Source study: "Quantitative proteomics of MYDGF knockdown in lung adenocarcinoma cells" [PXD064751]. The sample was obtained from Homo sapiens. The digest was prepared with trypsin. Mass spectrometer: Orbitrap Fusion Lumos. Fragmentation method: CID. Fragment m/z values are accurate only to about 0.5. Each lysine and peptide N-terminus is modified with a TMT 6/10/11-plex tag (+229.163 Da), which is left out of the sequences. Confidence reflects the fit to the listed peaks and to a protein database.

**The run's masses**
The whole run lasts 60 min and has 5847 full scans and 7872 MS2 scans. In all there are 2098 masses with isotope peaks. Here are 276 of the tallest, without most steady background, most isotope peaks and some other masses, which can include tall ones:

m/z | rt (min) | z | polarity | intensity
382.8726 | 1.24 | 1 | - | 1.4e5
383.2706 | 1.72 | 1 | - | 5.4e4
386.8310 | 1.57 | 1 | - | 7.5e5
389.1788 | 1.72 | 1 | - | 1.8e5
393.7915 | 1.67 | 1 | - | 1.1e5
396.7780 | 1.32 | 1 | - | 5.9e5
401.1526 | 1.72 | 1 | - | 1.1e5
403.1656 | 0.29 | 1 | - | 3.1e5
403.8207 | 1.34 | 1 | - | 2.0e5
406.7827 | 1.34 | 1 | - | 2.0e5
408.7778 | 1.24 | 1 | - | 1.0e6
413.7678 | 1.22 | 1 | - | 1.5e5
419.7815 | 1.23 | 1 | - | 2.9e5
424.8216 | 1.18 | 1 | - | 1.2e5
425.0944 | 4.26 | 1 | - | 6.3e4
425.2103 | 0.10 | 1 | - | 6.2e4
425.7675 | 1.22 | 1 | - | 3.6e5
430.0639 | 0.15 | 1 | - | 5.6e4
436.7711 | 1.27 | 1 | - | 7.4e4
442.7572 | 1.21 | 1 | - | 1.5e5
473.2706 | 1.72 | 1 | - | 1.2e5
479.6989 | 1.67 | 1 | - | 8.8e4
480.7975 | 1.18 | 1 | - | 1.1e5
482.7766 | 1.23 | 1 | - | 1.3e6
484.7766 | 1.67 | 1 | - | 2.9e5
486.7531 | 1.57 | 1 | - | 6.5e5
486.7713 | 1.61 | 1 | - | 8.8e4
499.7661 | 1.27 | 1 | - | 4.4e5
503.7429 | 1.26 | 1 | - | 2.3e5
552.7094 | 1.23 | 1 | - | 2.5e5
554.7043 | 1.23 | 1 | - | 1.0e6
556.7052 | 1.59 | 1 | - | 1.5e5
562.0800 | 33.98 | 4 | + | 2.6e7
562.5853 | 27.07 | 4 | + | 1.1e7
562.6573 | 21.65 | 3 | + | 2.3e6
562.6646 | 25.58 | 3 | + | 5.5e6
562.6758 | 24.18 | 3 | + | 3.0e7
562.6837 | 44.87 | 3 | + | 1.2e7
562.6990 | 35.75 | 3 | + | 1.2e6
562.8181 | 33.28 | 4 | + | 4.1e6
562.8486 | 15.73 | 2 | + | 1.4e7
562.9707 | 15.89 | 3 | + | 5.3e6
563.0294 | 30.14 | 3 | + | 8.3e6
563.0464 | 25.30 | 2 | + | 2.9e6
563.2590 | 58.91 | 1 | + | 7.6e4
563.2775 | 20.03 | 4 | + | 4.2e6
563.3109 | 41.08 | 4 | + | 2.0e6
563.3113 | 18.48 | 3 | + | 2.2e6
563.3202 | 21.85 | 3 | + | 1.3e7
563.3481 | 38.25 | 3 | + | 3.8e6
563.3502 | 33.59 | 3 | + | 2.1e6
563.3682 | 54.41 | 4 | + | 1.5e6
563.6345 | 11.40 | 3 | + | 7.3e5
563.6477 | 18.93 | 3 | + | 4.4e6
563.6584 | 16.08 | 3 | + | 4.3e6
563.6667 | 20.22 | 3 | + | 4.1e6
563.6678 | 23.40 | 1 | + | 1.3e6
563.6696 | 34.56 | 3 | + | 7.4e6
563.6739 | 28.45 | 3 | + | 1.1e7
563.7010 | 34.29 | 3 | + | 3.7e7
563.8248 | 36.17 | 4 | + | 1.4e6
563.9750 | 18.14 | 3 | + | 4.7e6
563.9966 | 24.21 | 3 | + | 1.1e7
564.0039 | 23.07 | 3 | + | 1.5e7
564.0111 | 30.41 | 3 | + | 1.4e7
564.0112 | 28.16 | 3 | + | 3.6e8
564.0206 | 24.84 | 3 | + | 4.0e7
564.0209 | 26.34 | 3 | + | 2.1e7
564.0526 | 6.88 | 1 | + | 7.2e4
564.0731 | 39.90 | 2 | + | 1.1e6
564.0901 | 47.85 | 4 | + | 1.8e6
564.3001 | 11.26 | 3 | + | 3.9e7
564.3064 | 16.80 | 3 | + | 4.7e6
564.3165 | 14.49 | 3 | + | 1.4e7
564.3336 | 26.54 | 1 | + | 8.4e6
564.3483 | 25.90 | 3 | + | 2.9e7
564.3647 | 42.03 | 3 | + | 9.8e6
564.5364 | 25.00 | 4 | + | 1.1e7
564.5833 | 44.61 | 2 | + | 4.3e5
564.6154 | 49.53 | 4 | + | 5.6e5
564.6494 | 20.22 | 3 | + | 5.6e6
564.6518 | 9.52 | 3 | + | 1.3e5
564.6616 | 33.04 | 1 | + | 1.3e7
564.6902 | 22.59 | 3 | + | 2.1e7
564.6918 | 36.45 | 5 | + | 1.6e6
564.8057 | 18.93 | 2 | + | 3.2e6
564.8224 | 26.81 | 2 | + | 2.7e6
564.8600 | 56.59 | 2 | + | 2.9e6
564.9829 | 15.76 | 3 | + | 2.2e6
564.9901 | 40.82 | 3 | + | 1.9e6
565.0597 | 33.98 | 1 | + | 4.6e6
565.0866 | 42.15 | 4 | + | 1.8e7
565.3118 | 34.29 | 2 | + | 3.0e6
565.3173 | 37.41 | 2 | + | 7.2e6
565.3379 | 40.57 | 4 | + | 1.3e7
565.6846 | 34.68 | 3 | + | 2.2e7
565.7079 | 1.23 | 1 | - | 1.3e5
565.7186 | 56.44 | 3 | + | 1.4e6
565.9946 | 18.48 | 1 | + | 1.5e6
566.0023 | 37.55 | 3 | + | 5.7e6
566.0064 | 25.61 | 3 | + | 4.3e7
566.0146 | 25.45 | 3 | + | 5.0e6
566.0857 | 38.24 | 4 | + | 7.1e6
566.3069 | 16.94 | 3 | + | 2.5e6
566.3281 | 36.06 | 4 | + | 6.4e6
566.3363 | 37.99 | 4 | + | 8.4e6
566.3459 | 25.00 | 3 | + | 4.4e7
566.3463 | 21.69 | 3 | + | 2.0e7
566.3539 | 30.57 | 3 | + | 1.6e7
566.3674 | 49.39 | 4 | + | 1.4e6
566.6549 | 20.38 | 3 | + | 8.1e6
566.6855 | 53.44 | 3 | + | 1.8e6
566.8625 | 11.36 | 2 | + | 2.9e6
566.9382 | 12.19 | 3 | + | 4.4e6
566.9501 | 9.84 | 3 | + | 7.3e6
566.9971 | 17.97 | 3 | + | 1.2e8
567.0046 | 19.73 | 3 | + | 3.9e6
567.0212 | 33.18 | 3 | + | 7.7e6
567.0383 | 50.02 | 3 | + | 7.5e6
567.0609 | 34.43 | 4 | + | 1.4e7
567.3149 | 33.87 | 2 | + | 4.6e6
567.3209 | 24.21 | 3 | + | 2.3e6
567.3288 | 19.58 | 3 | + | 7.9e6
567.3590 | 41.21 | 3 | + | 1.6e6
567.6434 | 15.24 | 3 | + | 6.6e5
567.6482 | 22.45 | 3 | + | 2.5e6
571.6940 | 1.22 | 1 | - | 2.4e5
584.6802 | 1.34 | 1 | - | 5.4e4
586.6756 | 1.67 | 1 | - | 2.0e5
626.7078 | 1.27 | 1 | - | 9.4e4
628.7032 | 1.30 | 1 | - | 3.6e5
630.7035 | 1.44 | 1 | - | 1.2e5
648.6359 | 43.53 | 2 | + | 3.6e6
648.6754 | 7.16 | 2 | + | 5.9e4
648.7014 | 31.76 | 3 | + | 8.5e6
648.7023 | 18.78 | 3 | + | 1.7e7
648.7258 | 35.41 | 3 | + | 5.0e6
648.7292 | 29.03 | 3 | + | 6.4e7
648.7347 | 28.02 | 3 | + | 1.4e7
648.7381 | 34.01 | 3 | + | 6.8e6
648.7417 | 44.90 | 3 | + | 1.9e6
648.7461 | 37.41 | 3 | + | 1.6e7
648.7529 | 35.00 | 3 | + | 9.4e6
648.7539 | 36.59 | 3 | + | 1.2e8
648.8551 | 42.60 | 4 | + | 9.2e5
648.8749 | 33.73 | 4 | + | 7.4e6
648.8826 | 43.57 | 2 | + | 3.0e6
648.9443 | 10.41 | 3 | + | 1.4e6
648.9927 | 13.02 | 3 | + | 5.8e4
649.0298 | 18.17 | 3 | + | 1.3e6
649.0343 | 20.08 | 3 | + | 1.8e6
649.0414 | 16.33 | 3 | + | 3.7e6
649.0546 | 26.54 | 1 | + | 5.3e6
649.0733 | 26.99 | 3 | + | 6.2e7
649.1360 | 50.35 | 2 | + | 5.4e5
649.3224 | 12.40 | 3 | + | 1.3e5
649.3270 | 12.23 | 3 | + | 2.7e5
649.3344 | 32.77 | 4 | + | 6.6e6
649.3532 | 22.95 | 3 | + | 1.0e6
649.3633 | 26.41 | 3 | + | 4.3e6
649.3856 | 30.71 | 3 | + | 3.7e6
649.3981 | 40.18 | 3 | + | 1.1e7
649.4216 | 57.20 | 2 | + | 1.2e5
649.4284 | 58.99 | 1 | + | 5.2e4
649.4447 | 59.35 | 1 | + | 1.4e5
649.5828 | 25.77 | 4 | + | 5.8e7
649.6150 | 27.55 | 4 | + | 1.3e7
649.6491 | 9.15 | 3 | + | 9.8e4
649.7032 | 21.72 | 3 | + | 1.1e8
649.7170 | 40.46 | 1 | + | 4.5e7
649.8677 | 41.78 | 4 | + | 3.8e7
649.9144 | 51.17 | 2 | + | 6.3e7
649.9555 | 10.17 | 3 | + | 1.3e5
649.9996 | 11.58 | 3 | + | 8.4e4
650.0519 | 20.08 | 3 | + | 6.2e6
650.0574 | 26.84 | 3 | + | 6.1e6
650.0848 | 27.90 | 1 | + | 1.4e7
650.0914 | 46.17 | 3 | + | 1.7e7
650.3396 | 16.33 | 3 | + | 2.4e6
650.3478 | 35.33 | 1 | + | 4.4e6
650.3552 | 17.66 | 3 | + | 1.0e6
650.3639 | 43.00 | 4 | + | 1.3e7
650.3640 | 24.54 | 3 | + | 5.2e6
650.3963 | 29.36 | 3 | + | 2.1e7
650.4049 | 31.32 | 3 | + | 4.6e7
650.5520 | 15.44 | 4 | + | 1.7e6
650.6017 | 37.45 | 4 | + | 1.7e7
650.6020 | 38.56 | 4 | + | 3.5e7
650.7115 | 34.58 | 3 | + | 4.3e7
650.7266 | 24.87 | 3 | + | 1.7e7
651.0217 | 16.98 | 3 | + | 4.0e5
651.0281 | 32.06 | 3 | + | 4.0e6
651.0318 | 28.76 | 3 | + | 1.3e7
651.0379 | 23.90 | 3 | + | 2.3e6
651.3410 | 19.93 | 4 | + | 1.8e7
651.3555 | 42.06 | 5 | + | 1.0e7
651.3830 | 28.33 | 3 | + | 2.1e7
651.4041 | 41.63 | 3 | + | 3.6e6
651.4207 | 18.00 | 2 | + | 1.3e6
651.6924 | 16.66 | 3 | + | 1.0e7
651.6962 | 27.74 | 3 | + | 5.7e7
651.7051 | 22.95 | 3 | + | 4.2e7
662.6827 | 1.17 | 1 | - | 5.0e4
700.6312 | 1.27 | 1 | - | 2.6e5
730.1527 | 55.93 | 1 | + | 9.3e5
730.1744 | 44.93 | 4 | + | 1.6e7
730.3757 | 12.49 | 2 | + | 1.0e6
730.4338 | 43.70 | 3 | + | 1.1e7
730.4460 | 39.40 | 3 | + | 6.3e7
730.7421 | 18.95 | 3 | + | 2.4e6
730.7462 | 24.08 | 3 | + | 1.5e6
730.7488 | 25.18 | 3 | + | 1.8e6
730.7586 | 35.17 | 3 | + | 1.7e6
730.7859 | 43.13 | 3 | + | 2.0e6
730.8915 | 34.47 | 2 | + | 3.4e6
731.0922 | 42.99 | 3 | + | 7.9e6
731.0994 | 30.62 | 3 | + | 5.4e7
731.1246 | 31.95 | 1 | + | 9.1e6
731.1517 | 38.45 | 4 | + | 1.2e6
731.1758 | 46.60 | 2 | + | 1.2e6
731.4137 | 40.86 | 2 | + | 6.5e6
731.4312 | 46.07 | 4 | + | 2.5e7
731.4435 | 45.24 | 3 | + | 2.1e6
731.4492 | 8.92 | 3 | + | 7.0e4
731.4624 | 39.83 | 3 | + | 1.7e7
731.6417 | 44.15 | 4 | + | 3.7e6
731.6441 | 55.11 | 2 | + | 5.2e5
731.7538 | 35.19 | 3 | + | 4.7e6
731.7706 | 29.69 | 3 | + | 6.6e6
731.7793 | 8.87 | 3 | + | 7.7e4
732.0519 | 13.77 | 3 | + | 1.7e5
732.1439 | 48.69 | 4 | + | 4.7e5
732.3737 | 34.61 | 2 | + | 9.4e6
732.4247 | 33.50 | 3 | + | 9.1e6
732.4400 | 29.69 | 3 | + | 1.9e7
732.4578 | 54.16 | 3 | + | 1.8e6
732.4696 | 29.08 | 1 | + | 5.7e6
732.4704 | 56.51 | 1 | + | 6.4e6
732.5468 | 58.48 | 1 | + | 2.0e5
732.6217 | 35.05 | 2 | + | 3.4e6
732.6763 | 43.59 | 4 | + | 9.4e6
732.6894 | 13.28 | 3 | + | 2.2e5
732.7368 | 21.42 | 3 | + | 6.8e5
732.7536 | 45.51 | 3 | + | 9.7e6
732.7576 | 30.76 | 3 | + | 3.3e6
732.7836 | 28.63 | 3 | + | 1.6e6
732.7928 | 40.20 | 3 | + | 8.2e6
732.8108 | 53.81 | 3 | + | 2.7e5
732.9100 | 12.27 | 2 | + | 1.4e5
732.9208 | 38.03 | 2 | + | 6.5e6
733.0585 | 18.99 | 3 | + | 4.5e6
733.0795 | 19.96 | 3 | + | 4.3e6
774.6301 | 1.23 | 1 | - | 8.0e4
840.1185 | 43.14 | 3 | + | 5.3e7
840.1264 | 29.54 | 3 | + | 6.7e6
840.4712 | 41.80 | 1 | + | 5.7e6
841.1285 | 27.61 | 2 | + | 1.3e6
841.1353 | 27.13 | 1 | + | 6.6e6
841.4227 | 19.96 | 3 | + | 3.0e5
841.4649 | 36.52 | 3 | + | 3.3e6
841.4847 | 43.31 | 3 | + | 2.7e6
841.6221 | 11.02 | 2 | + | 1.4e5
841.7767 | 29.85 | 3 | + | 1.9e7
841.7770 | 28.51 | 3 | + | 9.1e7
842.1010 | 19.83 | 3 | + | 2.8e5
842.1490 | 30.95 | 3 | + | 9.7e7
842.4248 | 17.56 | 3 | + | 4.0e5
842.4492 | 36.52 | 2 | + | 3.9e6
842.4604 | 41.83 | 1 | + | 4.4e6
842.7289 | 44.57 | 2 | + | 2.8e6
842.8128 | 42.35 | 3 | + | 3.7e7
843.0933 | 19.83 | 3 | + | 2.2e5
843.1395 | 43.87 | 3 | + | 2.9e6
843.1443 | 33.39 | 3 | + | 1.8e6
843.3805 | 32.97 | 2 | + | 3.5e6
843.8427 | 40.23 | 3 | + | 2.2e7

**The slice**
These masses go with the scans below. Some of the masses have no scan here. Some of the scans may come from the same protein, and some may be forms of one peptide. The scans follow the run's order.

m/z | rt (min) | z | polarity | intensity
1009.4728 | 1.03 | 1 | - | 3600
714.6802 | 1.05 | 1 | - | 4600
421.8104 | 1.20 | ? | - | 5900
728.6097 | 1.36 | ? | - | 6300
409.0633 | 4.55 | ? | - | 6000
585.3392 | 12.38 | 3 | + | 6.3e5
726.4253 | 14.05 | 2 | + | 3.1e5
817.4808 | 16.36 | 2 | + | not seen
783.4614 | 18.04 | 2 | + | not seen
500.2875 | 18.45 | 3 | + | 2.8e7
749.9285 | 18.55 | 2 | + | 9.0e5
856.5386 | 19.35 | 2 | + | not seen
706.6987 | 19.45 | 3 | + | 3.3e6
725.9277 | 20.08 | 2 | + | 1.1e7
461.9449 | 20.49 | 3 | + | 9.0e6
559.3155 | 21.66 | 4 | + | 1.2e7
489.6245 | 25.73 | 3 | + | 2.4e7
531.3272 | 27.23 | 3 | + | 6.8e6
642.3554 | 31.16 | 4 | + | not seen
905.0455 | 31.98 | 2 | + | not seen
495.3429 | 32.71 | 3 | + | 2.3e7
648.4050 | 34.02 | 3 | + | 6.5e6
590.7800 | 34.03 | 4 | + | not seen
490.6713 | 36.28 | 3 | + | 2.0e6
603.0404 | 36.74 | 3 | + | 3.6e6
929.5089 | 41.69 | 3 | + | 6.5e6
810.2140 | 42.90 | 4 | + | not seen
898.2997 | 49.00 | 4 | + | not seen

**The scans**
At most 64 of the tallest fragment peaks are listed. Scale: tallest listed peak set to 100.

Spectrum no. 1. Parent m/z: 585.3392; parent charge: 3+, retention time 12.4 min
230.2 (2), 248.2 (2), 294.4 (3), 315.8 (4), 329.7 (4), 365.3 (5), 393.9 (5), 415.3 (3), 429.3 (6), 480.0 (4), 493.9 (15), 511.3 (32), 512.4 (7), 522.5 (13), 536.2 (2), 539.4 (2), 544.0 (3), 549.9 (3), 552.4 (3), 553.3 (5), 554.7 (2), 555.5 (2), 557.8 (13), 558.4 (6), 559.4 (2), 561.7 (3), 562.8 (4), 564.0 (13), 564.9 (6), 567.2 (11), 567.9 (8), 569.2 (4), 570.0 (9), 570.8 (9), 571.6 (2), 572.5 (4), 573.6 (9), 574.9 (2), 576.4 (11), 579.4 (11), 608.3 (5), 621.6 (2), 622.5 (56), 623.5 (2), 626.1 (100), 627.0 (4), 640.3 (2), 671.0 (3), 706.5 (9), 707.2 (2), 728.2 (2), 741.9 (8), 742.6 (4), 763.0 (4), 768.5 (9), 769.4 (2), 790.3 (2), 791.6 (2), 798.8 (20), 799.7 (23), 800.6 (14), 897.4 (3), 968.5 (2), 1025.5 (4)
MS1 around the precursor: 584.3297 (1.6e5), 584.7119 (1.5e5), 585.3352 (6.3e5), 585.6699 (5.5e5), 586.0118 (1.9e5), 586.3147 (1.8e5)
Ranking:
1. KAAGAEGAEPAAPR (very strong)
Protein: Isoform 2 of NHS-like protein 3 (NHSL3, Q9P206-2)
Peak assignments: b9++ = 622.5; y5 = 511.3; b6++ = 493.9; b8++ = 557.8; b7++ = 522.5; parent-H2O+++ = 579.4; b11++ = 706.5; y8 or b4-H2O = 768.5; b12++ = 741.9; y5 M+1 = 512.4; y11 = 1025.5; y9 = 897.4; b10++ = 671.0; y6 = 640.3

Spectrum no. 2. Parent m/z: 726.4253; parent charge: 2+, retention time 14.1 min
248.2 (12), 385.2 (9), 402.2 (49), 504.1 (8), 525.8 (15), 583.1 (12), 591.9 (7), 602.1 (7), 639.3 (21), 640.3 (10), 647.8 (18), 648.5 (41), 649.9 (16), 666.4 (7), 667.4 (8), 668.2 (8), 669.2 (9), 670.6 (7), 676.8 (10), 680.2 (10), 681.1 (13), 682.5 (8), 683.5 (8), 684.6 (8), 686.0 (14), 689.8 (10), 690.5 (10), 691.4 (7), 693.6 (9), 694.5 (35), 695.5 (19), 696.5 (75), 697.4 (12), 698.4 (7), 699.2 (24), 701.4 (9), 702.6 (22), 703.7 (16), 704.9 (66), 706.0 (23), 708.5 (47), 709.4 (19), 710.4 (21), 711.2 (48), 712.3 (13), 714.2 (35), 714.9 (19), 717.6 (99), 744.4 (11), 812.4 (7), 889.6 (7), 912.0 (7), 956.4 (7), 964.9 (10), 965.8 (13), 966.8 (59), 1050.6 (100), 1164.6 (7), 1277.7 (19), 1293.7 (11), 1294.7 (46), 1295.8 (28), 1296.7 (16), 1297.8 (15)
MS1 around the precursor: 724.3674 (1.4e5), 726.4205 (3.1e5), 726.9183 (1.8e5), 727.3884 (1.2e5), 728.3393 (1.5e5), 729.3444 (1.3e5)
Ranking:
1. GQYKDNIR (moderate)
Protein: Histone-lysine N-methyltransferase SETD7 (SETD7, Q8WTS6), if the peptide is right
Peak assignments: b5 = 1050.6; parent-H2O++ = 717.6; y3 = 402.2; b7 = 1277.7; b5++ = 525.8; y3-NH3 = 385.2; b6 = 1164.6

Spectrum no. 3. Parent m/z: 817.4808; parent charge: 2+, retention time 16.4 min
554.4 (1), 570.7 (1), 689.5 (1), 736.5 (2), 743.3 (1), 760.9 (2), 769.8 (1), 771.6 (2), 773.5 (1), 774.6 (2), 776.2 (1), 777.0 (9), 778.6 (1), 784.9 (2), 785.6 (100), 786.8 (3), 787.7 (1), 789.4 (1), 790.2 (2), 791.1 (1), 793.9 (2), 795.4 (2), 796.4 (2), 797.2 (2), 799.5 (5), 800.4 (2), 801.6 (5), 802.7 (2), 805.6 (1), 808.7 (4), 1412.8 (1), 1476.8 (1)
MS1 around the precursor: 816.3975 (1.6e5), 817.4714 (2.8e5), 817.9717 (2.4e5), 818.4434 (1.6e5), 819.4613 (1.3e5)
Ranking:
1. AENQVLAM[Oxidation]RK (weak)
Protein: B-cell receptor-associated protein 31 (BCAP31, P51572), if the peptide is right
Peak assignments: parent-H2O++ = 808.7

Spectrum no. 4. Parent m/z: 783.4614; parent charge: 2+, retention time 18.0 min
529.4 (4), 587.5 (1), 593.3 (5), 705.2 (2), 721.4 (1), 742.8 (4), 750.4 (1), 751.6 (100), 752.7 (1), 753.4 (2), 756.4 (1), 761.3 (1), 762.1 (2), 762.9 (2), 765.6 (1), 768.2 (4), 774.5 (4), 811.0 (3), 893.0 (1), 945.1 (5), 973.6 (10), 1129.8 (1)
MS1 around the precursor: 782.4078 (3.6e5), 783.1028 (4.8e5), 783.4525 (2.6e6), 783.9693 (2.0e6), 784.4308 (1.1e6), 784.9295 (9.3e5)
Ranking:
1. KAVTDAIM[Oxidation]SR (weak)
Protein: E3 ubiquitin-protein ligase synoviolin (SYVN1, Q86TM6), if the peptide is right
Peak assignments: b5 = 973.6; y5 = 593.3; parent-H2O++ = 774.5

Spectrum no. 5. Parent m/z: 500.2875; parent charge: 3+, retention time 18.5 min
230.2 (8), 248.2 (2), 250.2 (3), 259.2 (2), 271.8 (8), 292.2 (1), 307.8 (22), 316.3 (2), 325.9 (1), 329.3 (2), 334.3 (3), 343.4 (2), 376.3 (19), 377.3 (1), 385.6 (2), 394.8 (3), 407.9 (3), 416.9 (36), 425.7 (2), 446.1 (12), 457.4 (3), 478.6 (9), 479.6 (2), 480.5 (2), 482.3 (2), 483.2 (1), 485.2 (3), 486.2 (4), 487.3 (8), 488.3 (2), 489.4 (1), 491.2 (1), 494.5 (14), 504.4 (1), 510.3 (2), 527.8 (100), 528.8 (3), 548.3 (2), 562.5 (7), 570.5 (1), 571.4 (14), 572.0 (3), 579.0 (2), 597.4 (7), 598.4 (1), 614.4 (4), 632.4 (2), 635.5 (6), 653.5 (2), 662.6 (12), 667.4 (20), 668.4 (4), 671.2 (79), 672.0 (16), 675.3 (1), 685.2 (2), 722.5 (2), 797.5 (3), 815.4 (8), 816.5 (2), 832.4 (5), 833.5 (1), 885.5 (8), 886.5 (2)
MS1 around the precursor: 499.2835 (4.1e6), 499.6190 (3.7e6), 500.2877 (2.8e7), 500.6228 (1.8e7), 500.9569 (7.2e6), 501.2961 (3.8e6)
Ranking:
1. IRDW[Dioxidation]YQK (strong)
Protein: Keratin, type I cytoskeletal 19 (KRT19, P08727) (or a close relative)
Peak assignments: b4++ = 416.9; b3++ = 307.8; y3 = 667.4; y1 = 376.3; parent-H2O+++ = 494.5; b4-NH3 = 815.4; y2-NH3 = 487.3; y4 = 885.5; b3-NH3 = 597.4; b6++ = 562.5; b4 = 832.4; b3 = 614.4; y3 M+1 = 668.4; b4-H2O++ = 407.9; y3++ = 334.3; b1 = 343.4; y2-NH3 M+1 = 488.3; b4-NH3 M+1 = 816.5; y4 M+1 = 886.5; b4 M+1 = 833.5; y1 M+1 = 377.3; b3-NH3 M+1 = 598.4

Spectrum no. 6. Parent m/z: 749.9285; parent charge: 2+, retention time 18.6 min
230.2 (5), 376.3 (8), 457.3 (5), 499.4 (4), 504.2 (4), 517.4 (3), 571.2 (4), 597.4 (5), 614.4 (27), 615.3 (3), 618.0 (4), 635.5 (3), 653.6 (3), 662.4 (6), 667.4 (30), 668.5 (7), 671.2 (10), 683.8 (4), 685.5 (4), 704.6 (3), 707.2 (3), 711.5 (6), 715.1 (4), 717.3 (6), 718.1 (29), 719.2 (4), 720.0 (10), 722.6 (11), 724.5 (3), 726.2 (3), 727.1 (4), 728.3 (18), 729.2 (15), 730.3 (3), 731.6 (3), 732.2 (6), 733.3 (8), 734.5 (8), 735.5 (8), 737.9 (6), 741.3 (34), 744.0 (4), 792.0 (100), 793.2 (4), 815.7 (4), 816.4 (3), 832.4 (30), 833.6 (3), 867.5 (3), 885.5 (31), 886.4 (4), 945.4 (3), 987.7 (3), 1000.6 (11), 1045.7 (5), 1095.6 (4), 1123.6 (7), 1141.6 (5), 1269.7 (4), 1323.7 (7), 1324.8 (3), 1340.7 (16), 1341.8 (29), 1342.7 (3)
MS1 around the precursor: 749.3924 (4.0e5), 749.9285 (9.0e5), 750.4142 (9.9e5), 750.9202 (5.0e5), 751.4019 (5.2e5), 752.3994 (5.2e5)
The same neutral mass as scan 5, in a different charge state and at about the same time. Shared peaks include scan 5's b3, b4, y1, y3 and y4.
Ranking:
1. IRDW[Dioxidation]YQK (strong)
Protein: Keratin, type I cytoskeletal 19 (KRT19, P08727) (or a close relative)
Peak assignments: parent-H2O++ = 741.3; y4 = 885.5; b4 = 832.4; y3 = 667.4; b3 = 614.4; y5 = 1000.6; y1 = 376.3; b6 = 1123.6; y3 M+1 = 668.5; b3-NH3 = 597.4; b2 = 499.4; a6 = 1095.6; y4 M+1 = 886.4; b3 M+1 = 615.3; b4 M+1 = 833.6; y4-H2O = 867.5

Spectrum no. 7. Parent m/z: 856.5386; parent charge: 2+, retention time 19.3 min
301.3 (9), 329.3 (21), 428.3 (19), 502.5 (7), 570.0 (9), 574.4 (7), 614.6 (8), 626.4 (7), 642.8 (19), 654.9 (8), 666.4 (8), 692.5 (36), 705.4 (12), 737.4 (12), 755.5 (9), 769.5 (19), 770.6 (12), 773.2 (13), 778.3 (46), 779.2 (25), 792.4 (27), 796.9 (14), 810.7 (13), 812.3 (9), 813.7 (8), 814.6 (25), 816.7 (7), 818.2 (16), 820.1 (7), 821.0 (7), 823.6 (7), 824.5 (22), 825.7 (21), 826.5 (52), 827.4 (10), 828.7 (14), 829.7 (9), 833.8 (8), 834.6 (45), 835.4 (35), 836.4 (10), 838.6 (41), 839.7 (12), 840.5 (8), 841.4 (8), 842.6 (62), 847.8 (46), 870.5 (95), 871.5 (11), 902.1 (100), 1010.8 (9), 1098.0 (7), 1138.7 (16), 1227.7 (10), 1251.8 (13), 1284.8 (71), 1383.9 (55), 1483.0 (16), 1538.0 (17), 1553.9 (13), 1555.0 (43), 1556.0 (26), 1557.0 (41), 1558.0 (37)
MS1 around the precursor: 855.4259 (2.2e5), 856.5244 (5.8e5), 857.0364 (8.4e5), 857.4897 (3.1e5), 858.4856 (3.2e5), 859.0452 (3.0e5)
Ranking:
1. VVGKPAQLGTQR (very strong)
Protein: 182 kDa tankyrase-1-binding protein (TNKS1BP1, Q9C0C2)
Peak assignments: y8 = 870.5; y10 = 1284.8; b4 = 842.6; y11 = 1383.9; parent-H2O++ = 847.8; y11++ = 692.5; a4 = 814.6; b4-H2O = 824.5; b1 = 329.3; b11++ = 769.5; y10++ = 642.8; b2 = 428.3; b11 = 1538.0; b7 = 1138.7; b8 = 1251.8; y8 M+1 = 871.5; y9 = 1227.7; y7-H2O = 755.5; a1 = 301.3; b7++ = 570.0; b6 = 1010.8; y9++ = 614.6; b9++ = 654.9; b8++ = 626.4; y5 = 574.4

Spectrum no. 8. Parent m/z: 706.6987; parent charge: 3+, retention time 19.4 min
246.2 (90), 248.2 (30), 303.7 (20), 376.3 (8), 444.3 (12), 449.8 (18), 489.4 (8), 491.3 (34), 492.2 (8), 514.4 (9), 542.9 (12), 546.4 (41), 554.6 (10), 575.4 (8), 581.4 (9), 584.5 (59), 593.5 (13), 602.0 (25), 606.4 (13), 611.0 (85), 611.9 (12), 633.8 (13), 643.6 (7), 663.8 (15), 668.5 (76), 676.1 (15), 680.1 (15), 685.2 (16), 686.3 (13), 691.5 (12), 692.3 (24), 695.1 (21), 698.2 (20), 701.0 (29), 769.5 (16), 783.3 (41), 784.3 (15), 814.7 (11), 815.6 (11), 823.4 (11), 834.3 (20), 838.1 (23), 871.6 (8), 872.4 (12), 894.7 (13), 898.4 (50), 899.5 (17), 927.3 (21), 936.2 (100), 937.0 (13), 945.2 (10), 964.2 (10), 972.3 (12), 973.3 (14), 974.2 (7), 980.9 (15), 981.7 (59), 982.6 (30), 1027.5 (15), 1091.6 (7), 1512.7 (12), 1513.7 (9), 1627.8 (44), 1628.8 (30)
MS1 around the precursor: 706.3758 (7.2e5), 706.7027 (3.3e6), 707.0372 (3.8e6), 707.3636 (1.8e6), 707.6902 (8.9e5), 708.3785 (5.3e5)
Ranking:
1. TLHSDDEGTVLDDSRAR selected as M+2 (strong)
Protein: AH receptor-interacting protein (AIP, O00170)
Peak assignments: b15++ = 936.2; y2 = 246.2; b4 = 668.5; b9-H2O++ = 584.5; b6 = 898.4; b13 = 1627.8; b5 = 783.3; b13 M+1 = 1628.8; b6++ = 449.8; b6 M+1 = 899.5; b5 M+1 = 784.3; b7 = 1027.5; b9++ = 593.5; b10-H2O++ = 633.8; b12 = 1512.7; b2 = 444.3; b8++ = 542.9; b13++ = 814.7; b3 = 581.4; b7++ = 514.4; b12 M+1 = 1513.7; y4 = 489.4

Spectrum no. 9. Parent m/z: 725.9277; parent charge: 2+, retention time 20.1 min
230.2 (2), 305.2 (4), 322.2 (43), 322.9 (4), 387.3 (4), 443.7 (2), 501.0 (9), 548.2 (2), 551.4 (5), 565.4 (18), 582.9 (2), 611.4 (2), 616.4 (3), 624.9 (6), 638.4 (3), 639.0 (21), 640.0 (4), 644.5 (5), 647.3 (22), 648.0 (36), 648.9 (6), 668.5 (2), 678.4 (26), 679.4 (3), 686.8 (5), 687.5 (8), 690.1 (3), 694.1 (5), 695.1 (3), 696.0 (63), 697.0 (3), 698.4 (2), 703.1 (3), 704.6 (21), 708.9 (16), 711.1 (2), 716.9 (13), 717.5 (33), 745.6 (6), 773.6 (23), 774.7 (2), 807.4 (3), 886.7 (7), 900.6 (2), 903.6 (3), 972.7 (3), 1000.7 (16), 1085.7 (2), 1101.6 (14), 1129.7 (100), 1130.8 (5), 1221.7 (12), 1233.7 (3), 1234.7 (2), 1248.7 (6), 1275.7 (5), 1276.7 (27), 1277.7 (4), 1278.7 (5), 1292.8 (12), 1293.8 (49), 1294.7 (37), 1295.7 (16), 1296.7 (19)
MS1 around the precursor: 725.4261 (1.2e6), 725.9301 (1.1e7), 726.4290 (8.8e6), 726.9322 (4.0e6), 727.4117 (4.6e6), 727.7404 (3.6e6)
Ranking:
1. GKELNEFR (very strong)
Protein: Prefoldin subunit 2 (PFDN2, Q9UHV9)
Peak assignments: b6 = 1129.7; y2 = 322.2; b7 = 1276.7; y5 = 678.4; b3 = 773.6; b7++ = 639.0; y4 or b6++ = 565.4; b5 = 1000.7; a6 = 1101.6; parent-H2O++ = 716.9; b5++ = 501.0; b4 = 886.7; a3 = 745.6; a7 = 1248.7; b2 = 644.5; b6 M+1 = 1130.8; b7 M+1 = 1277.7; y2-NH3 = 305.2; y6 = 807.4; a2 = 616.4; a5 = 972.7; y5 M+1 = 679.4; y7++ = 582.9; y4-NH3 = 548.2; b3 M+1 = 774.7

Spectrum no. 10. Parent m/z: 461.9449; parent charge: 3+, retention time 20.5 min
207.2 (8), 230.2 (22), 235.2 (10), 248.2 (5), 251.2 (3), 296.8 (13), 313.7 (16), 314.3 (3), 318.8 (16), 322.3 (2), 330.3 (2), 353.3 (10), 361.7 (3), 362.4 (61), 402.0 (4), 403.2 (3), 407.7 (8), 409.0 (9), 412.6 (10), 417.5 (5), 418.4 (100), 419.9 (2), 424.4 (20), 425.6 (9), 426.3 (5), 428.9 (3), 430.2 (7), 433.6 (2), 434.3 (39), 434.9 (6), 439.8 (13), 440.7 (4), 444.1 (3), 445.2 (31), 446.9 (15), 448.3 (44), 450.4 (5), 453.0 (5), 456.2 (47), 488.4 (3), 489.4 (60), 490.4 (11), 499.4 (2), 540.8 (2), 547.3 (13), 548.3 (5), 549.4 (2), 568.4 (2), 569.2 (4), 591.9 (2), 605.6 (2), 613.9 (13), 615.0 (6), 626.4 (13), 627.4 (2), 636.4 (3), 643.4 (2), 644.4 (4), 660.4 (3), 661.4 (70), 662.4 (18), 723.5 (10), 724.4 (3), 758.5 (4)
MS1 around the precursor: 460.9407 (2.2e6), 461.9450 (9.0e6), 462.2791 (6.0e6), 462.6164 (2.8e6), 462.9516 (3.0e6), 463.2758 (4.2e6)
Ranking:
1. W[Dioxidation]VNPHKL (strong)
Protein: Glucose-6-phosphate 1-dehydrogenase (G6PD, P11413)
Peak assignments: b6+++ = 418.4; b3 = 661.4; y4++ = 362.4; y2 = 489.4; parent-H2O+++ = 456.2; b5++ or b1 = 448.3; b3 M+1 = 662.4; y3 = 626.4; b2 = 547.3; y2 M+1 = 490.4; y4 = 723.5; b2 M+1 = 548.3; b4 = 758.5; y4 M+1 = 724.4; y3 M+1 = 627.4

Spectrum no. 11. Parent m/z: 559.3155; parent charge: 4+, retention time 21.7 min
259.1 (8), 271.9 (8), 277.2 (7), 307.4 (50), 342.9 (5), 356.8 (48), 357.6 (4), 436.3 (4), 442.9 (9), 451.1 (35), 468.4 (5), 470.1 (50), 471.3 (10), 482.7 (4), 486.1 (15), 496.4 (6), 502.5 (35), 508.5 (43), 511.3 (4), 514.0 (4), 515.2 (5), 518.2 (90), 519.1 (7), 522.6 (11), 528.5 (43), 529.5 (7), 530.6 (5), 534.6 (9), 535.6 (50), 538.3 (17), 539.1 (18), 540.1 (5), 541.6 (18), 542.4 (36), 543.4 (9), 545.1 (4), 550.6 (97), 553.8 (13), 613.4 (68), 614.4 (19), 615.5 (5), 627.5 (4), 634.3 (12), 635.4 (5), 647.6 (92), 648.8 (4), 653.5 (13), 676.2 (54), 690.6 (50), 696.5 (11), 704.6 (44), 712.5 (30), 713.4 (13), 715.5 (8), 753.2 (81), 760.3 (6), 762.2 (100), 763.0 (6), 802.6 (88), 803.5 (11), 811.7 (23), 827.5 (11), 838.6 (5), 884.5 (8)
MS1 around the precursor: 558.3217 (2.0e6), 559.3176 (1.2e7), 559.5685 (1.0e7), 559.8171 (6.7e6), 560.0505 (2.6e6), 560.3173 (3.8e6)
Ranking:
1. LQAAVDGPM[Oxidation]DKKEE (very strong)
Protein: B-cell receptor-associated protein 31 (BCAP31, P51572)
Peak assignments: y9++ = 762.2; b4 = 613.4; y7++ = 676.2; y8+++ = 470.1; y8++ = 704.6; y9+++ = 508.5; b3 = 542.4; y7+++ = 451.1; b5 = 712.5; y10++ = 811.7; b4 M+1 = 614.4; y10+++ = 541.6; b5 M+1 = 713.4; y5++ = 553.8; y3 = 634.3; b6 = 827.5; b3 M+1 = 543.4; b7++ = 442.9; b3++ = 271.9; b7 = 884.5; y2-H2O = 259.1; y2 = 277.2; y4++ = 496.4; y3 M+1 = 635.4; y6++ = 627.5

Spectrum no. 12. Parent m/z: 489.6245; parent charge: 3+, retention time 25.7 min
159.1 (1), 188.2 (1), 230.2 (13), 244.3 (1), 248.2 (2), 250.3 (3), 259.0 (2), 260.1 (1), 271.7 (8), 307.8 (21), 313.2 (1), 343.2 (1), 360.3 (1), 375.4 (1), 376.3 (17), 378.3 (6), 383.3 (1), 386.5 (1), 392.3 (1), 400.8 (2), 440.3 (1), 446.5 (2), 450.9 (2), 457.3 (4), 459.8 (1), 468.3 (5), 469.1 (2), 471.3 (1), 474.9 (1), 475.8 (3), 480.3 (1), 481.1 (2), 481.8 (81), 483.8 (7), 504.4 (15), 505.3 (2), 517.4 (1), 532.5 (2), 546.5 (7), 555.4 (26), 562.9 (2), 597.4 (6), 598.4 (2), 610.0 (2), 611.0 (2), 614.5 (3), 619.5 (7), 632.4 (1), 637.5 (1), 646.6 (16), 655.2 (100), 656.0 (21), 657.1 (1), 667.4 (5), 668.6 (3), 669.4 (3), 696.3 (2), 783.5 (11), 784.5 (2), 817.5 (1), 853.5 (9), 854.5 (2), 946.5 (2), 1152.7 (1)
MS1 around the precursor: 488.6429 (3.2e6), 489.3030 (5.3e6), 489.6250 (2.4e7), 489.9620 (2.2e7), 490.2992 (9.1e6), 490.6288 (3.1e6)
Against scan 5, the neutral mass is about 31.99 Da lighter. Shared peaks include scan 5's b3, b3++, y1 and y3. Shifted by that mass, divided by the ion's charge: that scan's b4++ to 400.8, b6++ to 546.5, y4 to 853.5.
Ranking:
1. IRDWYQK (very strong)
Protein: Keratin, type I cytoskeletal 19 (KRT19, P08727) (or a close relative)
Peak assignments: b5++ = 481.8; b3++ = 307.8; y1 = 376.3; y2 = 504.4; b4-NH3 = 783.5; y4 = 853.5; parent-H2O+++ = 483.8; b6++ = 546.5; b3-NH3 = 597.4; y3 = 667.4; b3 = 614.5; b2++ = 250.3; y5-H2O++ = 475.8; y2 M+1 = 505.3; b4++ = 400.8; y6++ = 562.9; b4-NH3 M+1 = 784.5; b5-NH3 = 946.5; y4 M+1 = 854.5; b3-NH3 M+1 = 598.4

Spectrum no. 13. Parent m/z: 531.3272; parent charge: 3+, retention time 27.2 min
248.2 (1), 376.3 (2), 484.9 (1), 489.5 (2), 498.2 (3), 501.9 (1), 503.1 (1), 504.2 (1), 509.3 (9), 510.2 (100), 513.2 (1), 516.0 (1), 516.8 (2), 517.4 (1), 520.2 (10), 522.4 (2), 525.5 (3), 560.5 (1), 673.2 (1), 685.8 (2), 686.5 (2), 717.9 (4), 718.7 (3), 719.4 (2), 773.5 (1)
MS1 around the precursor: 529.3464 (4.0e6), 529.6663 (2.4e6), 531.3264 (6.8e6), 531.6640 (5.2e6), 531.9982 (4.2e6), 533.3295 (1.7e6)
Ranking:
1. SRLM[Oxidation]GLEALK (strong)
Protein: T-complex protein 1 subunit epsilon (CCT5, P48643)
Peak assignments: parent-H2O+++ = 525.5

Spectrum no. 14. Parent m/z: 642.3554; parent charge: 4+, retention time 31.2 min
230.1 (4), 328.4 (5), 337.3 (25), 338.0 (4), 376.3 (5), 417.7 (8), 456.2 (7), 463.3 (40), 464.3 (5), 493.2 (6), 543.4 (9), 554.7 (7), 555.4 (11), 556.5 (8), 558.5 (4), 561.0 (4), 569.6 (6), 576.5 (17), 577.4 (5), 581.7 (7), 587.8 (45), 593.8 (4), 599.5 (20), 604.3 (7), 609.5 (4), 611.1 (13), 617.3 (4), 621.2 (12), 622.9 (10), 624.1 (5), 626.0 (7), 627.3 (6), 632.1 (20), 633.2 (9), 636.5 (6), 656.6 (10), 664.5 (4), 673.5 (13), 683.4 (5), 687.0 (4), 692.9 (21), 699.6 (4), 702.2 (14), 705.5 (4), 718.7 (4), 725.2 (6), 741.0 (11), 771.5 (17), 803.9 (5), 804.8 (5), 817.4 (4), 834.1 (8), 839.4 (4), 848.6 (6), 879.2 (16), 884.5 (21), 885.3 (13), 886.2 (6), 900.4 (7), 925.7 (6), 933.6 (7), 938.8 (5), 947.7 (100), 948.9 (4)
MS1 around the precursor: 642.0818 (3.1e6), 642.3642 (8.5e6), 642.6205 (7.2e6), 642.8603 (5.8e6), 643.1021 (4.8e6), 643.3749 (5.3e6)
Ranking:
1. SLIIDEGEDDLGRGGHPLSK (very strong)
Protein: Copper chaperone for superoxide dismutase (CCS, O14618)
Peak assignments: b16++ = 947.7; y2 = 463.3; y4++ = 337.3; y15+++ = 599.5; y3 = 576.5; b5 = 771.5; b15++ = 879.2; b18+++ = 702.2; y4 = 673.5; y12++ = 741.0; b4 = 656.6; b3 = 543.4; y14++ = 834.1; y10+++ = 417.7; y1 = 376.3; y2 M+1 = 464.3; y11++ = 683.4; y3 M+1 = 577.4

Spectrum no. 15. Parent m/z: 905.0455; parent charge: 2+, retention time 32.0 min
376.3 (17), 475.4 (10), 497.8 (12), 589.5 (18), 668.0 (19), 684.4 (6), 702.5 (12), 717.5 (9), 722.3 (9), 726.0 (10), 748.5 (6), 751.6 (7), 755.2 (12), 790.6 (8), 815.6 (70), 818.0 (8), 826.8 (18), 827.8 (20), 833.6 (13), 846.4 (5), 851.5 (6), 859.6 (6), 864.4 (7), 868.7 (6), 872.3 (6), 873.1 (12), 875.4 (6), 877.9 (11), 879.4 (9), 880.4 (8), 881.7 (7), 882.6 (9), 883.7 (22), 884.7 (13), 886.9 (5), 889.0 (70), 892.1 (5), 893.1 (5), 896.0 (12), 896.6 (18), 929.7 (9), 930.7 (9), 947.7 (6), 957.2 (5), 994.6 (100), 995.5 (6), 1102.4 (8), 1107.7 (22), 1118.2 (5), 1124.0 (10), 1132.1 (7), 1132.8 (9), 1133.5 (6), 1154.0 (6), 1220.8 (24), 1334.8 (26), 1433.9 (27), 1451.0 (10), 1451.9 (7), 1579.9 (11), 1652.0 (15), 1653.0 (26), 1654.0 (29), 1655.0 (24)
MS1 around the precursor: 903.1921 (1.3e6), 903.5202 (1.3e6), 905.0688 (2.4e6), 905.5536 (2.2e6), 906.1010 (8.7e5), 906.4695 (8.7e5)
Ranking: unidentified

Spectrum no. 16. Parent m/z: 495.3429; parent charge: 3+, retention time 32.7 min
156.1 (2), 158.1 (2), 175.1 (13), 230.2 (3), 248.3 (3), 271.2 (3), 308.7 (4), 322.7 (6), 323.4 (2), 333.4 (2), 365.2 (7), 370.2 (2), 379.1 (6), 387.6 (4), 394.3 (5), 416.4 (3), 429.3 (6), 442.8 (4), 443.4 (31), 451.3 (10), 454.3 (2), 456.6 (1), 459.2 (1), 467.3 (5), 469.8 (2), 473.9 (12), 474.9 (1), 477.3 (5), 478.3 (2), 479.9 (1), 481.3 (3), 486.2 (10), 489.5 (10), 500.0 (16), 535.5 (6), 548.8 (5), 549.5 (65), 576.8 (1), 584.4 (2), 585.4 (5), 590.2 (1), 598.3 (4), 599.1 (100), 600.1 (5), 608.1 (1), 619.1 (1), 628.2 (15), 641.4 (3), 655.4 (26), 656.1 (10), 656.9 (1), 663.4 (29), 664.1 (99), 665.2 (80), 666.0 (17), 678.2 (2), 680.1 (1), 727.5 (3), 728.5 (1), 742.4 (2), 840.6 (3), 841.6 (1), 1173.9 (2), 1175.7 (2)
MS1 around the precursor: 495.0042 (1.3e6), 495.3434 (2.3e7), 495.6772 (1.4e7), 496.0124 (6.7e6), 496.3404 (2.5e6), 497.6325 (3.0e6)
Ranking:
1. GKLQLVVLR (very strong)
Protein: Tight junction protein 2 (TJP2, Q9UDY2)
Peak assignments: b6++ = 549.5; b4++ = 443.4; b8++ = 655.4; b5++ = 500.0; y1 = 175.1; y4 = 486.2; parent-H2O+++ = 489.5; b3++ = 379.1; b2++ = 322.7; y6 = 727.5; y7 = 840.6; y2-NH3 = 271.2; y7 M+1 = 841.6; y6 M+1 = 728.5

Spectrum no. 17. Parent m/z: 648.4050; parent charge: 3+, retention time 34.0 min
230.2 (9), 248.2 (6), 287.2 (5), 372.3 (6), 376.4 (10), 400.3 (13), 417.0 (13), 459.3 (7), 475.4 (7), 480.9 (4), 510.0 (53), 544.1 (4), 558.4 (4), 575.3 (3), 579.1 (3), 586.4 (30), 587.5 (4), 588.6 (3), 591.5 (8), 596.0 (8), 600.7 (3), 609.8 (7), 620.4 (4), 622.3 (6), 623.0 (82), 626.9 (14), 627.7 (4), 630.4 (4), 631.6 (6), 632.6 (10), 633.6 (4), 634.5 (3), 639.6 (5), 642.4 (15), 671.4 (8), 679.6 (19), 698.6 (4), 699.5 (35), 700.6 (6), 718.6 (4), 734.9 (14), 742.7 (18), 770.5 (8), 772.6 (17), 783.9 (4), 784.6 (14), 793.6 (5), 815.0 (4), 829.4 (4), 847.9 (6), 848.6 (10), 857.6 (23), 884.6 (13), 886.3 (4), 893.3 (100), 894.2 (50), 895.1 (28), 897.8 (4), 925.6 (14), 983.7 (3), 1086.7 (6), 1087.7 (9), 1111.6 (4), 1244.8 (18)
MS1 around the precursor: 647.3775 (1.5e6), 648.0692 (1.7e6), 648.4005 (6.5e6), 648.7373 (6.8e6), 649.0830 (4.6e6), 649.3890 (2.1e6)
Ranking:
1. GLWIPEGEKVK (very strong)
Protein: Epidermal growth factor receptor (EGFR, P00533)
Peak assignments: y7++ = 623.0; y5++ = 510.0; b4 = 699.5; b3 = 586.4; y8++ = 679.6; y7 = 1244.8; y9++ = 772.6; parent-H2O+++ = 642.4; b10++ = 784.6; b9++ = 734.9; b6 = 925.6; y3++ = 417.0; b2 = 400.3; y1 = 376.4; y2 = 475.4; b4 M+1 = 700.6; a2 = 372.3; b1 = 287.2; b3 M+1 = 587.5; a3 = 558.4; b8 = 1111.6

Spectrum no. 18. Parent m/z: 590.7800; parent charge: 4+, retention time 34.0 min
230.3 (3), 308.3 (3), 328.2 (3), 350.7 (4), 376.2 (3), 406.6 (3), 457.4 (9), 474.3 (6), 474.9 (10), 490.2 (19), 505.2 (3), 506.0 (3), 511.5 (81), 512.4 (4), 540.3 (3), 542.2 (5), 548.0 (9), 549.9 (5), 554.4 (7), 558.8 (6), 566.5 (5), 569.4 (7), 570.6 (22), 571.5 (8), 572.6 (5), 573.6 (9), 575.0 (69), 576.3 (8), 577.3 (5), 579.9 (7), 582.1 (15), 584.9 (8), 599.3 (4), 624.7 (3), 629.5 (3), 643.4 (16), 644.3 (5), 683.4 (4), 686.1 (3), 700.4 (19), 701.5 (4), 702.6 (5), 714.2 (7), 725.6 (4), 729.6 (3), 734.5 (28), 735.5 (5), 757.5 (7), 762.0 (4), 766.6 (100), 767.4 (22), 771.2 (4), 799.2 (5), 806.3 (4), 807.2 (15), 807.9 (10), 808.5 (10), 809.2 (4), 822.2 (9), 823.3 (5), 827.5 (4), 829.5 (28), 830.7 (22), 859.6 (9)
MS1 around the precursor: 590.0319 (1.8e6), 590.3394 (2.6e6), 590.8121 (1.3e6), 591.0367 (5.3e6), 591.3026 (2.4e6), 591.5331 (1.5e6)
Ranking:
1. LNWGEPM[Oxidation]HWHLDM[Oxidation]YNR (very strong)
Protein: NADH dehydrogenase [ubiquinone] 1 beta subcomplex subunit 8, mitochondrial (NDUFB8, O95169)
Peak assignments: y11++ = 766.6; y11+++ = 511.5; b5 = 829.5; b4 = 700.4; b3 = 643.4; b2 = 457.4; y13+++ = 573.6; y13++ = 859.6; y5 = 714.2; b4 M+1 = 701.5; y4 = 599.3; y6 = 827.5

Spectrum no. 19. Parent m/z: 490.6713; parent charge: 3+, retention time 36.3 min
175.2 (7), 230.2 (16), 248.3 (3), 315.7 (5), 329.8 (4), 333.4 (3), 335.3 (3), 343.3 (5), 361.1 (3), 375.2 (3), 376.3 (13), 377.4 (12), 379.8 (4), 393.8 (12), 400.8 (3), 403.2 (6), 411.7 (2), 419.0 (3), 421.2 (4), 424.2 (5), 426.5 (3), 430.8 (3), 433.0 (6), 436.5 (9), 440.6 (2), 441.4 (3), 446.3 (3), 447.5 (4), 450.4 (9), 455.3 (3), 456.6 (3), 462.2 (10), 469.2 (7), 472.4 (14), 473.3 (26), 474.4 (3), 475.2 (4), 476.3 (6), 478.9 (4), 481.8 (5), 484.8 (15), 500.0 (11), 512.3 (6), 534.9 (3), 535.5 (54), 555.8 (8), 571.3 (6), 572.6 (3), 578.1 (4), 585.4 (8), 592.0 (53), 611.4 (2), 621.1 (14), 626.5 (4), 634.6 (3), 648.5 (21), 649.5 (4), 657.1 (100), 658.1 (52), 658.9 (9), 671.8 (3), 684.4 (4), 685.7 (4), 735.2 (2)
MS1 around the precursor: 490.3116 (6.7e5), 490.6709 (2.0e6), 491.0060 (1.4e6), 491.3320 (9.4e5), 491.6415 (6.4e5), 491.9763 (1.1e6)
Ranking:
1. AKQLVALLR (very strong)
Protein: Epsin-1 (EPN1, Q9Y6I3)
Peak assignments: b6++ = 535.5; b7++ = 592.0; b8++ = 648.5; parent-H2O+++ = 484.8; y4 = 472.4; b3++ = 393.8; b5++ = 500.0; b4++ = 450.4; y8++ = 585.4; y1 = 175.2; y6 = 684.4

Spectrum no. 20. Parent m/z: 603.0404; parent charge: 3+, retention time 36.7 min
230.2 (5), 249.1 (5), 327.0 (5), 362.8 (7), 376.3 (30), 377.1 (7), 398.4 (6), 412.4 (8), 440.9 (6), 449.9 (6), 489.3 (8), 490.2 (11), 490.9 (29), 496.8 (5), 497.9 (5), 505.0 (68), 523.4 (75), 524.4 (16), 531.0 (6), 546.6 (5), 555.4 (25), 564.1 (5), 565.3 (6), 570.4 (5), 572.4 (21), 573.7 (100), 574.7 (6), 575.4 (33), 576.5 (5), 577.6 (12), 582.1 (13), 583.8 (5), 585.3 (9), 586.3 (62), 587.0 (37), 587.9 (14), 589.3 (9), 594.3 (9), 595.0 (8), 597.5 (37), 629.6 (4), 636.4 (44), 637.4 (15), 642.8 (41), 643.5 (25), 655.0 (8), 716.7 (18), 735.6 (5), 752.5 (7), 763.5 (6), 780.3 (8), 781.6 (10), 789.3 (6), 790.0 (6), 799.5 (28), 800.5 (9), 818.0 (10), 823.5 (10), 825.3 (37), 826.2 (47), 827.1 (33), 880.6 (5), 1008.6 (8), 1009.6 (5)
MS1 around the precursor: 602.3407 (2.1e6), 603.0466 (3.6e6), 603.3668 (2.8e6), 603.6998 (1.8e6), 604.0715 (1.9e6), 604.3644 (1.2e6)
Ranking:
1. RLPGVAGQYLFK (very strong)
Protein: RNA N(6)-adenosine-methyltransferase METTL16 (METTL16, Q86W50)
Peak assignments: y2 = 523.4; b8++ = 505.0; b9++ = 586.3; y3 = 636.4; b10++ = 642.8; y1 = 376.3; y4 = 799.5; b11++ = 716.7; y2 M+1 = 524.4; y3 M+1 = 637.4; b9-H2O++ or y8++ = 577.6; y4-H2O = 781.6; b6 = 823.5; y4 M+1 = 800.5; b8 = 1008.6; b6++ = 412.4; y10++ = 655.0; y1 M+1 = 377.1; b5 = 752.5; b7++ = 440.9; b8 M+1 = 1009.6; b7 = 880.6

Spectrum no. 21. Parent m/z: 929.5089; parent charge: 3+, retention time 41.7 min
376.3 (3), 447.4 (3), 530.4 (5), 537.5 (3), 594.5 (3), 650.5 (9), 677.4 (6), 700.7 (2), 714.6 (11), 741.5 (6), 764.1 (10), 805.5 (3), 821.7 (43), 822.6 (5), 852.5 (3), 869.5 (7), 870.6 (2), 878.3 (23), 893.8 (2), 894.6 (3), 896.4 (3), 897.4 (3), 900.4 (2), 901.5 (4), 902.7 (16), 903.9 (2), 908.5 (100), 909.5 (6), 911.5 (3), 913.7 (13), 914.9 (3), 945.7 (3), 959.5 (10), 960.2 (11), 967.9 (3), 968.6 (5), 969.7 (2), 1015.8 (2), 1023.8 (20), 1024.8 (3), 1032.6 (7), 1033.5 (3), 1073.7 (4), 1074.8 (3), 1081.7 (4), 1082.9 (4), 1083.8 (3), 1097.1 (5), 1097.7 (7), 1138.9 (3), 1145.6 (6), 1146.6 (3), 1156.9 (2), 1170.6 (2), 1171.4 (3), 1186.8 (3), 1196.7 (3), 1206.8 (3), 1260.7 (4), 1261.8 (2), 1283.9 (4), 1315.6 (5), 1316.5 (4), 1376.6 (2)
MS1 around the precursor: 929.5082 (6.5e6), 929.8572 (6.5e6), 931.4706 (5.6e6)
Ranking:
1. WWKNPEQVDLYQFM[Oxidation]AK (very strong)
Protein: Methionine--tRNA ligase, cytoplasmic (MARS1, P56192)
Peak assignments: b9++ = 821.7; b10++ = 878.3; b12++ = 1023.8; b7++ = 714.6; b3 or b11++ = 959.5; b8++ = 764.1; b6++ = 650.5; y5 = 869.5; y6 = 1032.6; y7 = 1145.6; y4 = 741.5; b13++ = 1097.1; b4 = 1073.7; y8 = 1260.7; y2 = 447.4; y3 = 594.5; b4 M+1 = 1074.8; y7 M+1 = 1146.6; y5-NH3 = 852.5; y1 = 376.3; y6 M+1 = 1033.5; y8 M+1 = 1261.8; y5 M+1 = 870.6

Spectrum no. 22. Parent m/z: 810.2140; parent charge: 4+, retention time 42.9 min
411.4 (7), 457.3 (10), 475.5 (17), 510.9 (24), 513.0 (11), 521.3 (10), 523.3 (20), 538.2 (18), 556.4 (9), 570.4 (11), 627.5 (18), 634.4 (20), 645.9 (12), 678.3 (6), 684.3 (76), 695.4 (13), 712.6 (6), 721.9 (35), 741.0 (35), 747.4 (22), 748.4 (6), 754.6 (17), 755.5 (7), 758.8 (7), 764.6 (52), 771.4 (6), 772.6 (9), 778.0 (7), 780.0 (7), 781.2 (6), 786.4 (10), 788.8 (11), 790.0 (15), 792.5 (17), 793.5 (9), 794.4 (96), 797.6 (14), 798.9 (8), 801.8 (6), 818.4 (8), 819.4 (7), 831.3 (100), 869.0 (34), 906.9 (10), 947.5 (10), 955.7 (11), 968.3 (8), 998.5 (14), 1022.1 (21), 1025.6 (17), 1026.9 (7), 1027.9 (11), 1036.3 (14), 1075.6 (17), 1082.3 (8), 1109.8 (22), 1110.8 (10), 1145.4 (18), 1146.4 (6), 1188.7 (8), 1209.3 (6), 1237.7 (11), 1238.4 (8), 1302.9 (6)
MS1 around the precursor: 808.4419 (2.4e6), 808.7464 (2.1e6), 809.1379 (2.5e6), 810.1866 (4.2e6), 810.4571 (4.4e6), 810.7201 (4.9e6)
Ranking:
1. NLVAHGQAFSKPILDLGAEALIM[Oxidation]QAR (very strong)
Protein: Armadillo repeat-containing protein 6 (ARMC6, Q6NXE6)
Peak assignments: b20+++ = 831.3; b15+++ = 684.3; b5 or b18+++ = 764.6; b17+++ = 741.0; b16+++ = 721.9; b21+++ = 869.0; b8++ = 510.9; y6 = 747.4; y18++ = 1109.8; b25+++ = 1022.1; y5 = 634.4; b4 = 627.5; y19++ = 1145.4; b15++ = 1025.6; y10 = 1075.6; b7++ = 475.5; y17++ = 1036.3; b24+++ = 998.5; b10-NH3 or y21++ = 1237.7; y8 = 947.5; y4 = 521.3; b22+++ = 906.9; b2 = 457.3; b3 = 556.4; y11 = 1188.7; b14++ = 968.3; y7 = 818.4; b16++ = 1082.3; b6++ = 411.4; y6 M+1 = 748.4; y20++ = 1209.3; b21++ = 1302.9

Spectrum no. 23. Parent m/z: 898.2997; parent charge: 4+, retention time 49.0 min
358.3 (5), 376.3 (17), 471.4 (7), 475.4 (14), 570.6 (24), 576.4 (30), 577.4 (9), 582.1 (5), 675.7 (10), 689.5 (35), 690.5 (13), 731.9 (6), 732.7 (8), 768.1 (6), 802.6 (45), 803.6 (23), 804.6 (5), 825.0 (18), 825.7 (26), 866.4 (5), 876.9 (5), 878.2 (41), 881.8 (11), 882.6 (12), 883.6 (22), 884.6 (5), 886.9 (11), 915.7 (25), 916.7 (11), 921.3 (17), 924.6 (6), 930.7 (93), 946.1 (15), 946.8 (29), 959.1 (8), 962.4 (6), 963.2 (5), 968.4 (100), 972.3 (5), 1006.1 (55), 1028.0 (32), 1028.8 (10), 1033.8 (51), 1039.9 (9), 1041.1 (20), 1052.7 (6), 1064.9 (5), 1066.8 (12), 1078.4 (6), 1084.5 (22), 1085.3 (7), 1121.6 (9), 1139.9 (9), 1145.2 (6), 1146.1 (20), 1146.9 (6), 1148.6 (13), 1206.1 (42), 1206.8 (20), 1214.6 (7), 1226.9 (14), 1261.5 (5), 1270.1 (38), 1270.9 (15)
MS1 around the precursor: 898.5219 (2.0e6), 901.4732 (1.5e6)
Ranking:
1. QLPTLKPILADIEYLQDQHLLLTVK (very strong)
Protein: Phosphatidylinositol 3,4,5-trisphosphate 5-phosphatase 2 (INPPL1, O15357)
Peak assignments: b20+++ = 930.7; y5 = 802.6; b17++ = 1206.1; b18++ = 1270.1; y4 = 689.5; b14++ = 1028.0; y3 = 576.4; y6 = 915.7; b6++ = 570.6; y5 M+1 = 803.6; b15++ = 1084.5; b11++ = 825.0; y1 = 376.3; b13++ = 946.1; y2 = 475.4; y4 M+1 = 690.5; b16++ = 1148.6; b12++ = 881.8; y6 M+1 = 916.7; b8++ = 675.7; y3 M+1 = 577.4; b6 or b16-NH3++ = 1139.9; b2 = 471.4; y7 = 1052.7; y24+++ = 1078.4; b9++ = 731.9; y16++ = 1064.9

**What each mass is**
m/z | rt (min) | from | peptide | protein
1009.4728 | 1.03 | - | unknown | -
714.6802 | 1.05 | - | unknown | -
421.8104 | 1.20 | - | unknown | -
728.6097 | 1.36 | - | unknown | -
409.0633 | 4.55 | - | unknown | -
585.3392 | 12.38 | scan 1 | KAAGAEGAEPAAPR | NHSL3
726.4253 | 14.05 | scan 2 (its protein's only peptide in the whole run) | GQYKDNIR (uncertain) | SETD7, if the peptide is right (rests on one peptide)
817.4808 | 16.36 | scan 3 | AENQVLAM[Oxidation]RK (uncertain) | BCAP31, if the peptide is right
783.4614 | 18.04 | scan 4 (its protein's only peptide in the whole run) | KAVTDAIM[Oxidation]SR (uncertain) | SYVN1, if the peptide is right (rests on one peptide)
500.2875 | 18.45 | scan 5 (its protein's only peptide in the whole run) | IRDW[Dioxidation]YQK | KRT19 (or a close relative) (rests on one peptide)
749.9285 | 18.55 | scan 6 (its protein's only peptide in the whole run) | IRDW[Dioxidation]YQK | KRT19 (or a close relative) (rests on one peptide)
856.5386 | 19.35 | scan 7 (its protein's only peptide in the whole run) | VVGKPAQLGTQR | TNKS1BP1 (rests on one peptide)
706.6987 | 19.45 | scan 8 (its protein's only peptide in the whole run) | TLHSDDEGTVLDDSRAR selected as M+2 | AIP (rests on one peptide)
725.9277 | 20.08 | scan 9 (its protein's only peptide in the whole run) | GKELNEFR | PFDN2 (rests on one peptide)
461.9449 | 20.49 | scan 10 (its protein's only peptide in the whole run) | W[Dioxidation]VNPHKL | G6PD (rests on one peptide)
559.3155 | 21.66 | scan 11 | LQAAVDGPM[Oxidation]DKKEE | BCAP31
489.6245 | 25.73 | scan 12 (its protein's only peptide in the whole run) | IRDWYQK | KRT19 (or a close relative) (rests on one peptide)
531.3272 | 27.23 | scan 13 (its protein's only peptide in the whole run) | SRLM[Oxidation]GLEALK | CCT5 (rests on one peptide)
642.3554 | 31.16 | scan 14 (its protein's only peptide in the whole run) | SLIIDEGEDDLGRGGHPLSK | CCS (rests on one peptide)
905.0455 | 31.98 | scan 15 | unknown | -
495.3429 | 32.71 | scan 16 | GKLQLVVLR | TJP2
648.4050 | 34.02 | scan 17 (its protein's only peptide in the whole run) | GLWIPEGEKVK | EGFR (rests on one peptide)
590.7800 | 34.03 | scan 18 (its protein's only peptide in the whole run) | LNWGEPM[Oxidation]HWHLDM[Oxidation]YNR | NDUFB8 (rests on one peptide)
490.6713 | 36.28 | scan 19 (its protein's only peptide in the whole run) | AKQLVALLR | EPN1 (rests on one peptide)
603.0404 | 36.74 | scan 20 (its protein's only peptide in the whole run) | RLPGVAGQYLFK | METTL16 (rests on one peptide)
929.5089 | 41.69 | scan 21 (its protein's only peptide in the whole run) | WWKNPEQVDLYQFM[Oxidation]AK | MARS1 (rests on one peptide)
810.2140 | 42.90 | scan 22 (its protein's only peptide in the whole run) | NLVAHGQAFSKPILDLGAEALIM[Oxidation]QAR | ARMC6 (rests on one peptide)
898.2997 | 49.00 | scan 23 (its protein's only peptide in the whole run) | QLPTLKPILADIEYLQDQHLLLTVK | INPPL1 (rests on one peptide)